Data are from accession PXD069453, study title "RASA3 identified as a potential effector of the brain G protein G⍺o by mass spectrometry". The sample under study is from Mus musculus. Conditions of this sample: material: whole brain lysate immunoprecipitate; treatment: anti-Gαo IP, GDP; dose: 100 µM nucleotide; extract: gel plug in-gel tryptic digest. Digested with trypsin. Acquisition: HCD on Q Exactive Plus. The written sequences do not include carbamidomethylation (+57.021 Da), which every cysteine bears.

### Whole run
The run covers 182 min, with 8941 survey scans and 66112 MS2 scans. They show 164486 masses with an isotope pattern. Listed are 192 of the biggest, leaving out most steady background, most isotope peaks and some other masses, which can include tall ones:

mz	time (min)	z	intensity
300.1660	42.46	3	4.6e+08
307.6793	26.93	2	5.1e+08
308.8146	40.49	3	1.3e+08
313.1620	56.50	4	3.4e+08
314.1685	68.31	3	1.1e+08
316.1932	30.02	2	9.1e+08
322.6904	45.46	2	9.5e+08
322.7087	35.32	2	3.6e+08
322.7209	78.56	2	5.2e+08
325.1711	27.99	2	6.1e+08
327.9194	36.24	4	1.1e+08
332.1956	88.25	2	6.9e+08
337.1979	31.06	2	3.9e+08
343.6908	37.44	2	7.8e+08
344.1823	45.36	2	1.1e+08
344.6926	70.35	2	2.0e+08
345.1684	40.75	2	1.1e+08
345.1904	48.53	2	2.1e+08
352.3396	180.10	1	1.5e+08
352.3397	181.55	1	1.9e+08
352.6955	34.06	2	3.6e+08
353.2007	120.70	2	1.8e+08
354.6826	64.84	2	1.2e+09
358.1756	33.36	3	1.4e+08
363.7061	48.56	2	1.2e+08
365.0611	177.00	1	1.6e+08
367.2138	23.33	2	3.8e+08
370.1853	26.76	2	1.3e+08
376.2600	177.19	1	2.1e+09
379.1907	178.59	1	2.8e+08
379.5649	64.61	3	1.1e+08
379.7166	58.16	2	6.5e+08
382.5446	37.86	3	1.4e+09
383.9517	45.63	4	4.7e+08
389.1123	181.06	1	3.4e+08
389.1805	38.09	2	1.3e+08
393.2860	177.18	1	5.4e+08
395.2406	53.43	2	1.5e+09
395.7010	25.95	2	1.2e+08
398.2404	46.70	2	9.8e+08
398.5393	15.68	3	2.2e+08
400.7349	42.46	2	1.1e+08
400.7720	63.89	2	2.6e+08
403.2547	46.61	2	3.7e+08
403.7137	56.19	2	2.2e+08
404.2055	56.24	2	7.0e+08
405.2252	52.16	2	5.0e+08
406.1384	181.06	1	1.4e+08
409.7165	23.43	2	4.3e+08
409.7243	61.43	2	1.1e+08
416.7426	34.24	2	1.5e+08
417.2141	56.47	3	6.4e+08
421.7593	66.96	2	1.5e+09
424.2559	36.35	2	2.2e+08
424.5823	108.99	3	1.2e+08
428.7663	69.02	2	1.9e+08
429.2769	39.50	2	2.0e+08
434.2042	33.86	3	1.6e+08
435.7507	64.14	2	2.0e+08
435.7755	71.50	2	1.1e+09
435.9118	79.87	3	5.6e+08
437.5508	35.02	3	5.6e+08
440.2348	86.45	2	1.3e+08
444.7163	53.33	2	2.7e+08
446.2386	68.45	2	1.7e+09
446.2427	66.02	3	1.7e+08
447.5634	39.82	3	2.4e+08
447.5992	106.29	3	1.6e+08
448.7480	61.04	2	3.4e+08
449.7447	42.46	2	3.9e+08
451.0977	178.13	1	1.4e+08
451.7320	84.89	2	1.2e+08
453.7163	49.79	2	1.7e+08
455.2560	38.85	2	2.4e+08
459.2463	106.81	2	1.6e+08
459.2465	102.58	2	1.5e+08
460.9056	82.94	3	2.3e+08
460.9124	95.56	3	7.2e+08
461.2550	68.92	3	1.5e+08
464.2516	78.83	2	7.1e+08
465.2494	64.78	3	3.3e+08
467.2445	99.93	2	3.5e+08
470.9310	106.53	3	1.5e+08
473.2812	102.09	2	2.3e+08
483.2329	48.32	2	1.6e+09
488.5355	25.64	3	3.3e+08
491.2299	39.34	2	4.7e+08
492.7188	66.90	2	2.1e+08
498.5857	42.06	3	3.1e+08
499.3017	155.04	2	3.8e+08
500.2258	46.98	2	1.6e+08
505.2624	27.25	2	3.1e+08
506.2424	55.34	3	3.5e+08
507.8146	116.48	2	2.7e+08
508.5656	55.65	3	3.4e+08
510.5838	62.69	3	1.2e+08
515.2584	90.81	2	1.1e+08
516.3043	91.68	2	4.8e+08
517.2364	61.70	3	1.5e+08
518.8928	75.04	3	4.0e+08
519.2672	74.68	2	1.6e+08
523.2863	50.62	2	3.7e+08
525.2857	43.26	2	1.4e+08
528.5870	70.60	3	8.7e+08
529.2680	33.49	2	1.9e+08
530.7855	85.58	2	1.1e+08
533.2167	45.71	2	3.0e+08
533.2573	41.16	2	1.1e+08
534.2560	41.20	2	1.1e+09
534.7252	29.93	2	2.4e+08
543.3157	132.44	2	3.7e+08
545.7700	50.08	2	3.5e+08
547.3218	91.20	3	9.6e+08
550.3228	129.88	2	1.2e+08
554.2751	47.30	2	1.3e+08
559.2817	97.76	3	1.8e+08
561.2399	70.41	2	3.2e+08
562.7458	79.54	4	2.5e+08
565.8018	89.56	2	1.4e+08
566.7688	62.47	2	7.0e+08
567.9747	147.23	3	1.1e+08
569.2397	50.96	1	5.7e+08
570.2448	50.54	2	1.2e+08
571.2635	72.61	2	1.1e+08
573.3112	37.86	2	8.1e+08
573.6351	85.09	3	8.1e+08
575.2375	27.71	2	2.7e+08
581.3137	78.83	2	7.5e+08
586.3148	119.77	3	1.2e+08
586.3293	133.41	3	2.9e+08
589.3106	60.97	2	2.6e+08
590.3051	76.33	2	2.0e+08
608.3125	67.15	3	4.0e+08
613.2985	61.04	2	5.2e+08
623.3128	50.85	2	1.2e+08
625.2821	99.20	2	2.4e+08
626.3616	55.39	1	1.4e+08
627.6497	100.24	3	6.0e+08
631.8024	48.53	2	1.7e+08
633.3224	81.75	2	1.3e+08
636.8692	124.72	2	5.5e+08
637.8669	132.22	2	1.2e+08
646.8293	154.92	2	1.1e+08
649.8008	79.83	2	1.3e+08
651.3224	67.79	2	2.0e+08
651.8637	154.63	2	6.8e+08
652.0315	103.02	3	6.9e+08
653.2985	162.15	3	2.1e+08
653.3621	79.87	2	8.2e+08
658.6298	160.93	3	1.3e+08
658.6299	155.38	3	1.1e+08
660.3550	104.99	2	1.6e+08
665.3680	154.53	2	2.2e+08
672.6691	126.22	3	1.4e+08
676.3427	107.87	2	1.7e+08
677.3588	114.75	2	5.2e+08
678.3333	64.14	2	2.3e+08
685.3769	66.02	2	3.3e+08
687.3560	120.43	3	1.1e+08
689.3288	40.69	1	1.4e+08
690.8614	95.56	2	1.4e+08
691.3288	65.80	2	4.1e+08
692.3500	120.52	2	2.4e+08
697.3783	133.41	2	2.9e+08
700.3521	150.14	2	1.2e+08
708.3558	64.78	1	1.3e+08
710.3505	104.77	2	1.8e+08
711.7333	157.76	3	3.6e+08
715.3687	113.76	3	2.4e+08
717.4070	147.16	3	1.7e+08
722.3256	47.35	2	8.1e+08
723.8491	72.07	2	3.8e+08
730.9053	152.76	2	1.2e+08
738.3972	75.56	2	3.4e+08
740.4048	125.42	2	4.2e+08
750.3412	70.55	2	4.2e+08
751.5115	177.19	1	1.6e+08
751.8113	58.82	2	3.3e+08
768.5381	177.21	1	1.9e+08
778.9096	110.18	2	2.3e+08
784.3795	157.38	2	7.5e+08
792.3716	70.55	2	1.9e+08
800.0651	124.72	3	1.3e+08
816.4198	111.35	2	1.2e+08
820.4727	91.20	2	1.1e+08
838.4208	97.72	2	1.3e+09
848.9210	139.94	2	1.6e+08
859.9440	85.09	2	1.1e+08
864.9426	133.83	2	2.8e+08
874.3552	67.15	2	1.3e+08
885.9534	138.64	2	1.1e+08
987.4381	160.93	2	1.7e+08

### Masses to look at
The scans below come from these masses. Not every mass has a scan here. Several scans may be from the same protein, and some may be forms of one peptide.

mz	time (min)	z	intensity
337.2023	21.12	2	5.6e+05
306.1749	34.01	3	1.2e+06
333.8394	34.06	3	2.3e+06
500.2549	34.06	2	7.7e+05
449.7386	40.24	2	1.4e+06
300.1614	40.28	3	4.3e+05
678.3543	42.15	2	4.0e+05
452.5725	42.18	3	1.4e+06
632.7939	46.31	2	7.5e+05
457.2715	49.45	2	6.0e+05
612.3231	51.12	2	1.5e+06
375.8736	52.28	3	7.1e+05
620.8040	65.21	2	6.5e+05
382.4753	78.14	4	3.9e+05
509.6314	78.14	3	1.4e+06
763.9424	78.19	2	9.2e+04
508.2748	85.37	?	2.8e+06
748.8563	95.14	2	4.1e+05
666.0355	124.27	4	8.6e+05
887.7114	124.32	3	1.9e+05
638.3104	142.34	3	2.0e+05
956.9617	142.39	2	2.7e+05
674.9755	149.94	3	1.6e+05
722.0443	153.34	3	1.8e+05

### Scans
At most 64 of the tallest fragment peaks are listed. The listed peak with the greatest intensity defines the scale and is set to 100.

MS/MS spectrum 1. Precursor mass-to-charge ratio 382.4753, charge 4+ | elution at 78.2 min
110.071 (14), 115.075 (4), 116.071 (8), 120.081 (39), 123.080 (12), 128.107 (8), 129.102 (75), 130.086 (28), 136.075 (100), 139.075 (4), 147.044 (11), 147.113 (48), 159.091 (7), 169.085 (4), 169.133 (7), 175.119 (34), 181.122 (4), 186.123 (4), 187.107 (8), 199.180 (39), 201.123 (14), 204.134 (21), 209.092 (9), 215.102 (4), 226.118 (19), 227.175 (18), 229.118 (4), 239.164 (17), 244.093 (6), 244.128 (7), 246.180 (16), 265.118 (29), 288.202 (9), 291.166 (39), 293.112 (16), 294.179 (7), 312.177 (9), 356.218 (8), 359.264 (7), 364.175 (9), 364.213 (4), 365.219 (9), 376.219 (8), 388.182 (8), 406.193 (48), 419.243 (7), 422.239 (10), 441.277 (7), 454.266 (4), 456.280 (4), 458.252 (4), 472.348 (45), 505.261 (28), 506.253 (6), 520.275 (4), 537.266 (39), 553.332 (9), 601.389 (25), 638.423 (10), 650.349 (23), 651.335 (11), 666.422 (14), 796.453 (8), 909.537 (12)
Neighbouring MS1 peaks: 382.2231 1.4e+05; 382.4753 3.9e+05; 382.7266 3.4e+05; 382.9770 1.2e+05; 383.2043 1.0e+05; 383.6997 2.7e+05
Identified fragments:
147.113	y1
204.134	y2
291.166	y3
406.193	y4
505.261	y5
244.128	b2
454.266	b4
796.453	b7
909.537	b8
129.102	y1-H2O
130.086	y1-NH3
186.123	y2-H2O
187.107	y2-NH3
388.182	y4-H2O
226.118	b2-H2O
456.280	LKDV internal
553.332	PLKDV internal
666.422	PLKDVI internal
Top hit: DKPLKDVIIVDSGK
Conf.: 99%
Next best: nothing close

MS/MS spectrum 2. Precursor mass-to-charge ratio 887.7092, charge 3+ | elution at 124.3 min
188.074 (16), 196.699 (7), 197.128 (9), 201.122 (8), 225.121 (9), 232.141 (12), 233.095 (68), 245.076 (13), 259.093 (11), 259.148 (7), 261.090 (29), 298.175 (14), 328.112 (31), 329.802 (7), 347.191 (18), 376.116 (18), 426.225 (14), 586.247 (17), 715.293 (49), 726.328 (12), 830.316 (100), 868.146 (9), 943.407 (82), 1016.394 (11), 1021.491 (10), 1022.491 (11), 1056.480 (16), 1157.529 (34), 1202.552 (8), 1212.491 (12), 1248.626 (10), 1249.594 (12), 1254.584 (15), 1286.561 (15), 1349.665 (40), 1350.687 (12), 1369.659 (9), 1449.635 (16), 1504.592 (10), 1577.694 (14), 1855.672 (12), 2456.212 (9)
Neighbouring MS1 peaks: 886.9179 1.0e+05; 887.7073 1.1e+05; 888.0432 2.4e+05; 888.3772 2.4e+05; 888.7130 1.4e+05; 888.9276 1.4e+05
Identified fragments:
232.141	y2
426.225	y4
586.247	y5
715.293	y6
830.316	y7
943.407	y8
1056.480	y9
1157.529	y10
1286.561	y11
1449.635	y12
1577.694	y13
261.090	b2
376.116	b3
1212.491	b10
1504.592	b12
233.095	a2
245.076	ED internal
259.093	EE internal
Top hit: MEDEEELAHQYETIIDECGHGR
Conf.: 99%
Next best: nothing close

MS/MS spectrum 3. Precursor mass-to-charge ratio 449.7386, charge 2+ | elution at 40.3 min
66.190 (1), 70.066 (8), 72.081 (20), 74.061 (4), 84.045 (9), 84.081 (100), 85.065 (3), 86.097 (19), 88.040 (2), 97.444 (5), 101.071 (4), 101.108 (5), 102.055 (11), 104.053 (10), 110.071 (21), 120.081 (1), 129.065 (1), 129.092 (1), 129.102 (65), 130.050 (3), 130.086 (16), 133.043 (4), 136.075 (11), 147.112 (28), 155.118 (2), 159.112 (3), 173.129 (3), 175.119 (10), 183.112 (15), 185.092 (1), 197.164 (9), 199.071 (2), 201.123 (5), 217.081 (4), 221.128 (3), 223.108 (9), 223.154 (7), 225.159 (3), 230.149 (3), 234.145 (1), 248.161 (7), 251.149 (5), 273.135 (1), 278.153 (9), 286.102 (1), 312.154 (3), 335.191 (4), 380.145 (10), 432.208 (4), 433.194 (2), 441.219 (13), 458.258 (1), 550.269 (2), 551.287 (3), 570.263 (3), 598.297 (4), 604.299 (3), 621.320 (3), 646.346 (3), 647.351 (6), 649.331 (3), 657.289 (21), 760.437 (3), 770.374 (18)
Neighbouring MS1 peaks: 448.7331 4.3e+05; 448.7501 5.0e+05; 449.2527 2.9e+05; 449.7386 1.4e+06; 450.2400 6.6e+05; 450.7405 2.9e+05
Identified fragments:
147.112	y1
278.153	y2
441.219	y3
570.263	y4
657.289	y5
770.374	y6
458.258	b4
621.320	b5
129.102	y1-H2O
130.086	y1-NH3
225.159	b2-NH3
604.299	b5-NH3
101.108	a1
380.145	SEY internal
84.045	imm(E-H2O)
84.081	imm(K-NH3)
86.097	imm(L/I)
102.055	imm(E)
104.053	imm(M)
136.075	imm(Y)
Top hit: KLSEYMK
Conf.: 99%
Next best: nothing close

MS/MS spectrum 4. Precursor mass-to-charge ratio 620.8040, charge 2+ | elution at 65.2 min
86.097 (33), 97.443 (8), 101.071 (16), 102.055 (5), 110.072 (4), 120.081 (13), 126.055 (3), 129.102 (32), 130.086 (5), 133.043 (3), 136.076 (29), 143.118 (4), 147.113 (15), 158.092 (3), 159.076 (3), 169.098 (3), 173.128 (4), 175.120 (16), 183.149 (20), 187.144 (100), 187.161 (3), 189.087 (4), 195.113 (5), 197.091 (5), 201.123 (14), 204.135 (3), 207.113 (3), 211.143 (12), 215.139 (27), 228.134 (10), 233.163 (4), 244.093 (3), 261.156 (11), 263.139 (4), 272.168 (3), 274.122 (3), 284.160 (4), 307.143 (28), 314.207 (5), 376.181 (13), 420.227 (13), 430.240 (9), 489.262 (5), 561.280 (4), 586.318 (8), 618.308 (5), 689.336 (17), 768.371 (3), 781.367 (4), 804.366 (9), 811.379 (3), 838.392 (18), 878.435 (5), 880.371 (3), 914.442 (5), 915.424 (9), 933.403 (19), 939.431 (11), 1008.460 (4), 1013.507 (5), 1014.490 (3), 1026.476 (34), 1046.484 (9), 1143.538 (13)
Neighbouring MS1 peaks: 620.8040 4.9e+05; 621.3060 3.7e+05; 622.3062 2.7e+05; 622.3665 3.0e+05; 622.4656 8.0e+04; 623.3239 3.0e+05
Identified fragments:
147.113	y1
204.135	y2
261.156	y3
376.181	y4
489.262	y5
618.308	y6
781.367	y7
838.392	y8
939.431	y9
1026.476	y10
215.139	b2
129.102	y1-H2O
130.086	y1-NH3
1008.460	y10-H2O
561.280	y11-H2O++
284.160	b3-H2O
187.144	a2
159.076	TG internal
173.128	LS-CO internal
189.087	ST internal
201.123	LS internal
86.097	imm(L/I)
102.055	imm(E)
136.076	imm(Y)
Top hit: TLSTGYEIDGGK
Conf.: 99%
Next best: nothing close

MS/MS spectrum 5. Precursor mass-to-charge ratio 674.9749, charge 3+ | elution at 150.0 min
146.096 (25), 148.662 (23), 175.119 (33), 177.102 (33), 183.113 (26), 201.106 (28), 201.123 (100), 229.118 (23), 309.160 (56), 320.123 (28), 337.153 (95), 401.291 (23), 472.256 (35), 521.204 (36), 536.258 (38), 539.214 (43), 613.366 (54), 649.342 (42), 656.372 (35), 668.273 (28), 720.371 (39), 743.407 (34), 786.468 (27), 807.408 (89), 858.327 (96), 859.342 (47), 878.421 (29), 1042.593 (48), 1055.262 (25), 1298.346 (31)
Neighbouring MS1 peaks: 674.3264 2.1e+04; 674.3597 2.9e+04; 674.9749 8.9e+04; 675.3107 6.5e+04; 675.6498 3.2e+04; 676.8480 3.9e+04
Identified fragments: none made
Top hit: unidentified

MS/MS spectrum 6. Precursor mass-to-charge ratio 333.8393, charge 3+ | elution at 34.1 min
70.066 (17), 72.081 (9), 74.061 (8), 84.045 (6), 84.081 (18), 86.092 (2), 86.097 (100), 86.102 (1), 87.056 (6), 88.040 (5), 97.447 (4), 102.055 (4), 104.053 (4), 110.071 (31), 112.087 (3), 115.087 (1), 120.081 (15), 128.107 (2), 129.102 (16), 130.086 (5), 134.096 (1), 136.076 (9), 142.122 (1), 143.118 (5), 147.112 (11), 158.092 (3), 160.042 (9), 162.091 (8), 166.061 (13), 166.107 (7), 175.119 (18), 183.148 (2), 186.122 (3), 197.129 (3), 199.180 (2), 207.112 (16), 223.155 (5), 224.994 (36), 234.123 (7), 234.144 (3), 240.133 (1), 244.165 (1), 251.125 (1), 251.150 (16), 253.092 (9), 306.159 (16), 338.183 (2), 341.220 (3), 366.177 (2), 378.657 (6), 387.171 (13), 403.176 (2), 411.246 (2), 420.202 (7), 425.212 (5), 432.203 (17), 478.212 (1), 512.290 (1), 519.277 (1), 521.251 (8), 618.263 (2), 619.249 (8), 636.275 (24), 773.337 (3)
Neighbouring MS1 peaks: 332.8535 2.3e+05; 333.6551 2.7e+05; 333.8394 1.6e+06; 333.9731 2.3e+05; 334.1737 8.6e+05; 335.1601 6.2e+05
Identified fragments:
175.119	y1
306.159	y2
420.202	y3
521.251	y4
636.275	y5
773.337	y6
387.171	y6++
240.133	b4++
158.092	y1-NH3
403.176	y3-NH3
618.263	y5-H2O
619.249	y5-NH3
378.657	y6-NH3++
199.180	a2
223.155	IH-CO internal
251.150	IH internal
253.092	HD internal
366.177	IHD internal
74.061	imm(T)
86.097	imm(L/I)
87.056	imm(N)
88.040	imm(D)
104.053	imm(M)
110.071	imm(H)
112.087	imm(R-NH3)
Top hit: LIHDTNMR
Conf.: 99%
Next best: nothing close

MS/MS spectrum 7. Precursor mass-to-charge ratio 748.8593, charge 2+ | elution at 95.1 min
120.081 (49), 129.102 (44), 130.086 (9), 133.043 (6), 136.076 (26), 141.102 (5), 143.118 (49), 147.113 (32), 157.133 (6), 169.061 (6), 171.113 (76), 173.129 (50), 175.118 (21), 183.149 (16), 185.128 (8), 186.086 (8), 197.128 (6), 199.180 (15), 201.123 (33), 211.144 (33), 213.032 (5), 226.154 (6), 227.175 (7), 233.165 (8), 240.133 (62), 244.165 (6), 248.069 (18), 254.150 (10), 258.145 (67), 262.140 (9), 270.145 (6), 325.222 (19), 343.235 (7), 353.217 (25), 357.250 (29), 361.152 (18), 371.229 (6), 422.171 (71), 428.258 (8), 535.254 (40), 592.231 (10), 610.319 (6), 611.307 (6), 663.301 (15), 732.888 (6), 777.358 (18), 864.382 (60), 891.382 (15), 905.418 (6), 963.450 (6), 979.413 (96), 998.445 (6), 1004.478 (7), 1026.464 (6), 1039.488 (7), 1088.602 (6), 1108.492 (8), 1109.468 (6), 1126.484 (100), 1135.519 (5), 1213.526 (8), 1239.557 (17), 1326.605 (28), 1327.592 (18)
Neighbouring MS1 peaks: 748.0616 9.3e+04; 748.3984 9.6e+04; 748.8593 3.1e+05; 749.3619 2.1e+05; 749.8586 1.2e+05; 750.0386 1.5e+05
Identified fragments:
147.113	y1
262.140	y2
422.171	y3
535.254	y4
777.358	y6
864.382	y7
979.413	y8
1126.484	y9
1239.557	y10
1326.605	y11
171.113	b2
258.145	b3
371.229	b4
129.102	y1-H2O
130.086	y1-NH3
240.133	b3-H2O
353.217	b4-H2O
143.118	a2
343.235	a4
173.129	SL-CO internal
201.123	SL internal
120.081	imm(F)
133.043	imm(C(cam))
Top hit: VASLFDSNQICDK
Conf.: 99%
Next best: nothing close

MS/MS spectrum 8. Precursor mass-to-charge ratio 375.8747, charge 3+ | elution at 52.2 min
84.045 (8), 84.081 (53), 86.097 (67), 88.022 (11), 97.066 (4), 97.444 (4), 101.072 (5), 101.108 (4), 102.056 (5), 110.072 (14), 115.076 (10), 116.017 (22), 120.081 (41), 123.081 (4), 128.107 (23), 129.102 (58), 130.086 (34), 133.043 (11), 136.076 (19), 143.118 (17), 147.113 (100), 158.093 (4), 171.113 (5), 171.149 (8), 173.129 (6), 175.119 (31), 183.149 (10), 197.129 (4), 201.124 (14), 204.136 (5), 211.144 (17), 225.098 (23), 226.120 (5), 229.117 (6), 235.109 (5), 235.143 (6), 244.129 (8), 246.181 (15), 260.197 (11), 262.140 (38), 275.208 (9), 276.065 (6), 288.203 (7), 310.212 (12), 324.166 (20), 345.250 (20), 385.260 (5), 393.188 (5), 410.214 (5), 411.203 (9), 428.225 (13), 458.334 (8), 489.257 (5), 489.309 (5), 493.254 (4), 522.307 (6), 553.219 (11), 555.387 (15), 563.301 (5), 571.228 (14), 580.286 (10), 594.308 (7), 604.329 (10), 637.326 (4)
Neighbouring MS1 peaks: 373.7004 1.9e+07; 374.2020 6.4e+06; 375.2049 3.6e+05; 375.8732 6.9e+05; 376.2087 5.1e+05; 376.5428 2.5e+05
Identified fragments:
147.113	y1
246.181	y2
345.250	y3
173.129	y3++
458.334	y4
555.387	y5
225.098	b2
324.166	b3
411.203	b4
571.228	b5
129.102	y1-H2O
130.086	y1-NH3
393.188	b4-H2O
553.219	b5-H2O
310.212	PLV internal
84.081	imm(K-NH3)
86.097	imm(L/I)
101.108	imm(K)
110.072	imm(H)
133.043	imm(C(cam))
Top hit: SHVSCPLVVK
Conf.: 99%
Next best: nothing close

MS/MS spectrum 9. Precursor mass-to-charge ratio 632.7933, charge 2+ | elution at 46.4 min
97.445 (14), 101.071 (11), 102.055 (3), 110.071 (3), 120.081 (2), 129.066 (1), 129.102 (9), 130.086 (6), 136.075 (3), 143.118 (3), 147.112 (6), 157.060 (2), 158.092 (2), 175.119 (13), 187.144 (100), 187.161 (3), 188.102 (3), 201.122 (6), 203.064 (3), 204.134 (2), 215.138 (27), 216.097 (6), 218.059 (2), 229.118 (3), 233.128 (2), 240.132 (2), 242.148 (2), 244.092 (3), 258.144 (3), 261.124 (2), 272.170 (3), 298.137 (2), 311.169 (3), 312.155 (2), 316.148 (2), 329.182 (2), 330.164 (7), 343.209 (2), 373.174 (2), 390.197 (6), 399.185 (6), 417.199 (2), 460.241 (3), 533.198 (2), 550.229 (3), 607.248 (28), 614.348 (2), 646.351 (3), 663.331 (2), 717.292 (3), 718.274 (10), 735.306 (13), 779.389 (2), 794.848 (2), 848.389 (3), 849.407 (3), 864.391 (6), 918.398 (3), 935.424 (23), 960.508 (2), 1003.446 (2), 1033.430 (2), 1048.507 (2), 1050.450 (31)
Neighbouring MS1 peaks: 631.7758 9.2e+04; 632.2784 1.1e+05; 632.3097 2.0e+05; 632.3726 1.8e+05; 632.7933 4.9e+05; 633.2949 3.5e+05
Identified fragments:
147.112	y1
390.197	y3
550.229	y4
607.248	y5
735.306	y6
848.389	y7
935.424	y8
1050.450	y9
215.138	b2
330.164	b3
417.199	b4
129.102	y1-H2O
130.086	y1-NH3
258.144	y2-H2O
373.174	y3-NH3
533.198	y4-NH3
717.292	y6-H2O
718.274	y6-NH3
918.398	y8-NH3
1033.430	y9-NH3
312.155	b3-H2O
399.185	b4-H2O
187.144	a2
201.122	SL internal
203.064	DS internal
216.097	NE-CO internal
218.059	GC internal
229.118	LD internal
242.148	LQ internal
244.092	NE internal
298.137	LDS-H2O internal
311.169	SLQ-H2O internal
316.148	LDS internal
329.182	SLQ internal
101.071	imm(Q)
102.055	imm(E)
Top hit: TLDSLQGCNEK
Conf.: 99%
Next best: nothing close

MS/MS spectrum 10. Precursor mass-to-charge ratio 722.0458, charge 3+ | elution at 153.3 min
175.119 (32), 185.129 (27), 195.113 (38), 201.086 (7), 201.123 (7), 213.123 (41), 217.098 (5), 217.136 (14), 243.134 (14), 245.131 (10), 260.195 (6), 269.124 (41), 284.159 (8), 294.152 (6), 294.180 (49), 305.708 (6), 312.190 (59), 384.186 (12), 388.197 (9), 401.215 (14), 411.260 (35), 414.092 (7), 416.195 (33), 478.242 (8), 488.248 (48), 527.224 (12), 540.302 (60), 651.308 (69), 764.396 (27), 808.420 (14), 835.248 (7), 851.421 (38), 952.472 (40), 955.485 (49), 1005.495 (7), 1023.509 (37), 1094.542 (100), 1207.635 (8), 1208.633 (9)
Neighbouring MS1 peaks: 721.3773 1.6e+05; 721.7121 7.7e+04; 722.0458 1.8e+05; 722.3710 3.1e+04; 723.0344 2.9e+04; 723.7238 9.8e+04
Identified fragments:
175.119	y1
955.485	b10
478.242	b10++
1208.633	b12
1094.542	y10-NH3
Top hit: RPHPQGAPGGPRVPRGGCPGR selected as M+1
Conf.: 45%
Next best: TVPTTGTSKTTSSANGRQTLR (confidence 5%); other (confidence 50%)

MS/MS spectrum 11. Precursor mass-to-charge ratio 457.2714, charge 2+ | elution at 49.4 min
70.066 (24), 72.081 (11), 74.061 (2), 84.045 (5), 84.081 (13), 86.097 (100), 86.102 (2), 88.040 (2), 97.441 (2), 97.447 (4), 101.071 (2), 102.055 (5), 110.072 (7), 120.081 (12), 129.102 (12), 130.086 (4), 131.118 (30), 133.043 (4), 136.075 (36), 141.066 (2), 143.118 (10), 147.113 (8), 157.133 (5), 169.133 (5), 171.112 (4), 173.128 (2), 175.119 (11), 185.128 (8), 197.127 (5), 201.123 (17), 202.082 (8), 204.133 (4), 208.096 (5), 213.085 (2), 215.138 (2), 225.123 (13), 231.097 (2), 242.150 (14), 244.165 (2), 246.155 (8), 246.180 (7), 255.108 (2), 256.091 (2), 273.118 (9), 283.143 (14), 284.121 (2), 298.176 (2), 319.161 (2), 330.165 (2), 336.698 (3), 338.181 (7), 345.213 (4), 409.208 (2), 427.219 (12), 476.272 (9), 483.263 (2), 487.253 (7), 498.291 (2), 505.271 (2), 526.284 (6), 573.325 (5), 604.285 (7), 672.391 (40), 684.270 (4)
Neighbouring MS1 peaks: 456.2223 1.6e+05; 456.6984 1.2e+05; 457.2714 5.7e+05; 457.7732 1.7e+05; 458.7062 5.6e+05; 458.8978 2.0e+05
Identified fragments:
147.113	y1
246.180	y2
476.272	y4
672.391	y6
336.698	y6++
242.150	b2
129.102	y1-H2O
130.086	y1-NH3
225.123	b2-NH3
169.133	PV-CO internal
173.128	VT-CO internal
197.127	PV internal
201.123	VT internal
213.085	TE-H2O internal
231.097	TE internal
298.176	PVT internal
330.165	VTE internal
427.219	PVTE internal
526.284	PVTEV internal
70.066	imm(P)
72.081	imm(V)
74.061	imm(T)
84.045	imm(E-H2O)
84.081	imm(K-NH3)
86.097	imm(L/I)
101.071	imm(Q)
102.055	imm(E)
Top hit: LQPVTEVK
Conf.: 25%
Next best: other (confidence 75%)

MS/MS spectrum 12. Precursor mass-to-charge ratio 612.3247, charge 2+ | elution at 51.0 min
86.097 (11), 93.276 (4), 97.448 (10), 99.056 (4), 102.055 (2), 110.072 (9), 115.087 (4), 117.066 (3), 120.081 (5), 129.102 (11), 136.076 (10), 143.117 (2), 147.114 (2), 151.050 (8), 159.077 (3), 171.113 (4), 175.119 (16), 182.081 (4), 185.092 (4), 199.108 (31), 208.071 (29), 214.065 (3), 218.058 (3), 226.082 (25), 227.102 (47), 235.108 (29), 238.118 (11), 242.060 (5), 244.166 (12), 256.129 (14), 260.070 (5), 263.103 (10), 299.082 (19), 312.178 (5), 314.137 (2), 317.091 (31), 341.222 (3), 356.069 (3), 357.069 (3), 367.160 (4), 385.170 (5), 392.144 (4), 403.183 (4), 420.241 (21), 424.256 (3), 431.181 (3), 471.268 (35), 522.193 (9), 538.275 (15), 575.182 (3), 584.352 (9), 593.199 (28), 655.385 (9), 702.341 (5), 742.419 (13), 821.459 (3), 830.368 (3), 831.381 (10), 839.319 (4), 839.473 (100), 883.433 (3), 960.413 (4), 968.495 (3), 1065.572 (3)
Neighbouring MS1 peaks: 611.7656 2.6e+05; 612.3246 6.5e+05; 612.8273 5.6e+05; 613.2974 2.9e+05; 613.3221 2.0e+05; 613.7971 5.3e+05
Identified fragments:
175.119	y1
471.268	y4
584.352	y5
655.385	y6
742.419	y7
839.473	y8
420.241	y8++
1065.572	y10
159.077	b2
256.129	b3
385.170	b4
821.459	y8-H2O
238.118	b3-H2O
367.160	b4-H2O
314.137	SPE internal
86.097	imm(L/I)
102.055	imm(E)
Top hit: ASPEPSALPAQR
Conf.: 99%
Next best: nothing close

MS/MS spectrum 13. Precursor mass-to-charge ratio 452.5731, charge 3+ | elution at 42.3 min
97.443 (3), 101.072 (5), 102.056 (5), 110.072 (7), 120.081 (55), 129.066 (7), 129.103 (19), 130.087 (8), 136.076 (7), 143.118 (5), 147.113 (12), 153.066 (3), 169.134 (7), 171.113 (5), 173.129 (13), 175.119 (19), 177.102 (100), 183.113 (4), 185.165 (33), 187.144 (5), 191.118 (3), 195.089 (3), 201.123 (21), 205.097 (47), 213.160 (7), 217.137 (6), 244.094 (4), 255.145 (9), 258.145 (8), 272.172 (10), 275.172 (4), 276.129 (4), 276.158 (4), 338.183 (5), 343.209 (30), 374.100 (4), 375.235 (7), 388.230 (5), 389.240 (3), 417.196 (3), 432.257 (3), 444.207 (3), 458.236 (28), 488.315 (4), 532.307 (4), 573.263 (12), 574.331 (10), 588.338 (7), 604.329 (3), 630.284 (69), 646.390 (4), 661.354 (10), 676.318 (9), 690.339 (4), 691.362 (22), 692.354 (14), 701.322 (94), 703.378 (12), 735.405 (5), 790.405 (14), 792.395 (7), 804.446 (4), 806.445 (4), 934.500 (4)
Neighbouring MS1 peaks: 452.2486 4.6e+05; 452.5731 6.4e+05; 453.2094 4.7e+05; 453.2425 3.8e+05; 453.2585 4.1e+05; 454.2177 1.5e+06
Identified fragments:
175.119	y1
375.235	y3
488.315	y4
646.390	y6
934.500	y9
101.072	imm(Q)
110.072	imm(H)
Top hit: VQGHNSSGTLSIR
Conf.: 90%
Next best: nothing close

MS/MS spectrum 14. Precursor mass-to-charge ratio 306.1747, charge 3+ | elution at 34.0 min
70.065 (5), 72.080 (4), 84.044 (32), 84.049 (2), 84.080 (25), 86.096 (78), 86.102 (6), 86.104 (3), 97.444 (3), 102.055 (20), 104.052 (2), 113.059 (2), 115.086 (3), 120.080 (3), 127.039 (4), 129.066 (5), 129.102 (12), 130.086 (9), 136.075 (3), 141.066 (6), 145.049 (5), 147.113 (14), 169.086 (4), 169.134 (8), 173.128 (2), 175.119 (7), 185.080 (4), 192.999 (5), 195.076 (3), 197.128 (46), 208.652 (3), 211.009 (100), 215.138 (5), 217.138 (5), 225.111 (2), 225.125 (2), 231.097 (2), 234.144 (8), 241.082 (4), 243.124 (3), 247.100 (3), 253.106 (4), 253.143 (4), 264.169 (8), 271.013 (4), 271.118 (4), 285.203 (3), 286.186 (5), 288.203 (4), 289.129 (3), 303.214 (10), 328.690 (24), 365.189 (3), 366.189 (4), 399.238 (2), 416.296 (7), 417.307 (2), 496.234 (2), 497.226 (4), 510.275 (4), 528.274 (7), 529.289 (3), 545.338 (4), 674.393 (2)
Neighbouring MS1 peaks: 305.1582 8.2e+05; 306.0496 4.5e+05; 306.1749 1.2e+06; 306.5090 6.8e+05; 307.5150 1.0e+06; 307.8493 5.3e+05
Identified fragments:
147.113	y1
303.214	y2
416.296	y3
208.652	y3++
545.338	y4
129.102	y1-H2O
130.086	y1-NH3
285.203	y2-H2O
286.186	y2-NH3
264.169	y4-H2O++
328.690	y5-H2O++
225.125	b2-H2O
102.055	a1
215.138	a2
528.274	EELR internal
84.044	imm(E-H2O)
84.080	imm(K-NH3)
86.096	imm(L/I)
Top hit: ELEELRK
Conf.: 80%
Next best: ELEEIRK (confidence 15%)

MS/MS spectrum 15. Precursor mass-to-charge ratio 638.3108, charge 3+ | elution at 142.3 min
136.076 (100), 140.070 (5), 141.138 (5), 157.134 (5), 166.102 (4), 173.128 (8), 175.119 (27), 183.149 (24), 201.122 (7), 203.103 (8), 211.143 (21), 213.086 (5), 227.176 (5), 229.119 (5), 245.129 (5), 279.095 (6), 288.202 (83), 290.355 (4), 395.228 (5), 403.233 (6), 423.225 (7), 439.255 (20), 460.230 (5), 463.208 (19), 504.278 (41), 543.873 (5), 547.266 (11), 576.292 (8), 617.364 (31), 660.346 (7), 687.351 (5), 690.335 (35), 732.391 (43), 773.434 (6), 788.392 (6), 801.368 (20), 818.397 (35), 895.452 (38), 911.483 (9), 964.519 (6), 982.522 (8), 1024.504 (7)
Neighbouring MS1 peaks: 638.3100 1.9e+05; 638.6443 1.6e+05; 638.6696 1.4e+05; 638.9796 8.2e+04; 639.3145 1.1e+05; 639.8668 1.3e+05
Identified fragments:
175.119	y1
288.202	y2
403.233	y3
504.278	y4
617.364	y5
732.391	y6
895.452	y7
1024.504	y8
213.086	b2-H2O
423.225	b4-H2O
203.103	a2
183.149	PI-CO internal
201.122	LD-CO internal
211.143	PI internal
227.176	IL internal
229.119	LD internal
439.255	PILD internal
136.076	imm(Y)
Top hit: ETPILDGYEYDITDLR
Conf.: 99%
Next best: nothing close

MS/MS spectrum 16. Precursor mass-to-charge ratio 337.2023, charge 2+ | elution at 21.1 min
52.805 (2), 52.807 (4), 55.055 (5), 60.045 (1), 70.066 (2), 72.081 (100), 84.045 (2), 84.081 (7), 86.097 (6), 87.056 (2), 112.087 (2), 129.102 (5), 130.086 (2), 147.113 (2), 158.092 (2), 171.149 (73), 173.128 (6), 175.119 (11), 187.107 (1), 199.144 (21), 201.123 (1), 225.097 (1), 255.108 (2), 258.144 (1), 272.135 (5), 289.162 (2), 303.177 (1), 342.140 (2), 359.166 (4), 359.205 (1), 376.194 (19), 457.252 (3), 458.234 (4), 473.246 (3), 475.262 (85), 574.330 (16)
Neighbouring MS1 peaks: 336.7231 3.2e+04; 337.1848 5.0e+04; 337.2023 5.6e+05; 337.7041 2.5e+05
Identified fragments:
175.119	y1
289.162	y3
376.194	y4
475.262	y5
574.330	y6
199.144	b2
158.092	y1-NH3
272.135	y3-NH3
359.166	y4-NH3
457.252	y5-H2O
458.234	y5-NH3
171.149	a2
187.107	VS internal
60.045	imm(S)
72.081	imm(V)
112.087	imm(R-NH3)
Top hit: VVVSGGR
Conf.: 99%
Next best: nothing close

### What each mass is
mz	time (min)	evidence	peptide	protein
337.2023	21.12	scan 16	VVVSGGR	Etfa
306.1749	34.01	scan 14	ELEELRK (I or L uncertain)	Tubgcp2 (or a close relative)
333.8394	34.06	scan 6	LIHDTNMR	Sv2c
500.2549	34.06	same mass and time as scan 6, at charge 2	LIHDTNMR	Sv2c
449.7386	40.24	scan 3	KLSEYMK	Rufy3
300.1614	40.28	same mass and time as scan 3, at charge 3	KLSEYMK	Rufy3
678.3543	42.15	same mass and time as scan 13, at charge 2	VQGHNSSGTLSIR	Astn1
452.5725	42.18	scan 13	VQGHNSSGTLSIR	Astn1
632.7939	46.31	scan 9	TLDSLQGCNEK	Astn1
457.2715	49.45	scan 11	LQPVTEVK (only a guess)	Ralgapa1, if the peptide is right
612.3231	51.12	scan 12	ASPEPSALPAQR	Pitpnm1
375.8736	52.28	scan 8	SHVSCPLVVK	Astn1
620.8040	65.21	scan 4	TLSTGYEIDGGK	Dmxl1
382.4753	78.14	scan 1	DKPLKDVIIVDSGK	Ppib
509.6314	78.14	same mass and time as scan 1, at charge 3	DKPLKDVIIVDSGK	Ppib
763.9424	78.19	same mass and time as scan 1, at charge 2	DKPLKDVIIVDSGK	Ppib
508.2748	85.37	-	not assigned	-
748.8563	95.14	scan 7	VASLFDSNQICDK	Epm2aip1
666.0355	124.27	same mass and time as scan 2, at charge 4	MEDEEELAHQYETIIDECGHGR	Sv2b
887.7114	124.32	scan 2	MEDEEELAHQYETIIDECGHGR	Sv2b
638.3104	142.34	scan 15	ETPILDGYEYDITDLR	Astn1
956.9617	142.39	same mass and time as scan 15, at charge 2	ETPILDGYEYDITDLR	Astn1
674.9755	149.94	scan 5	not assigned	-
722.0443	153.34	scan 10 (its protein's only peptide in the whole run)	RPHPQGAPGGPRVPRGGCPGR selected as M+1 (only a guess)	Uncharacterized protein (Q8CC10), if the peptide is right (rests on one peptide)

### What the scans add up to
- Scans 8, 9, 13 and 15: 4 peptides of Astrotactin-1 (Astn1, Q61137). These scans cover residues 222-250, 271-281 and 402-411 of its 1302 residues.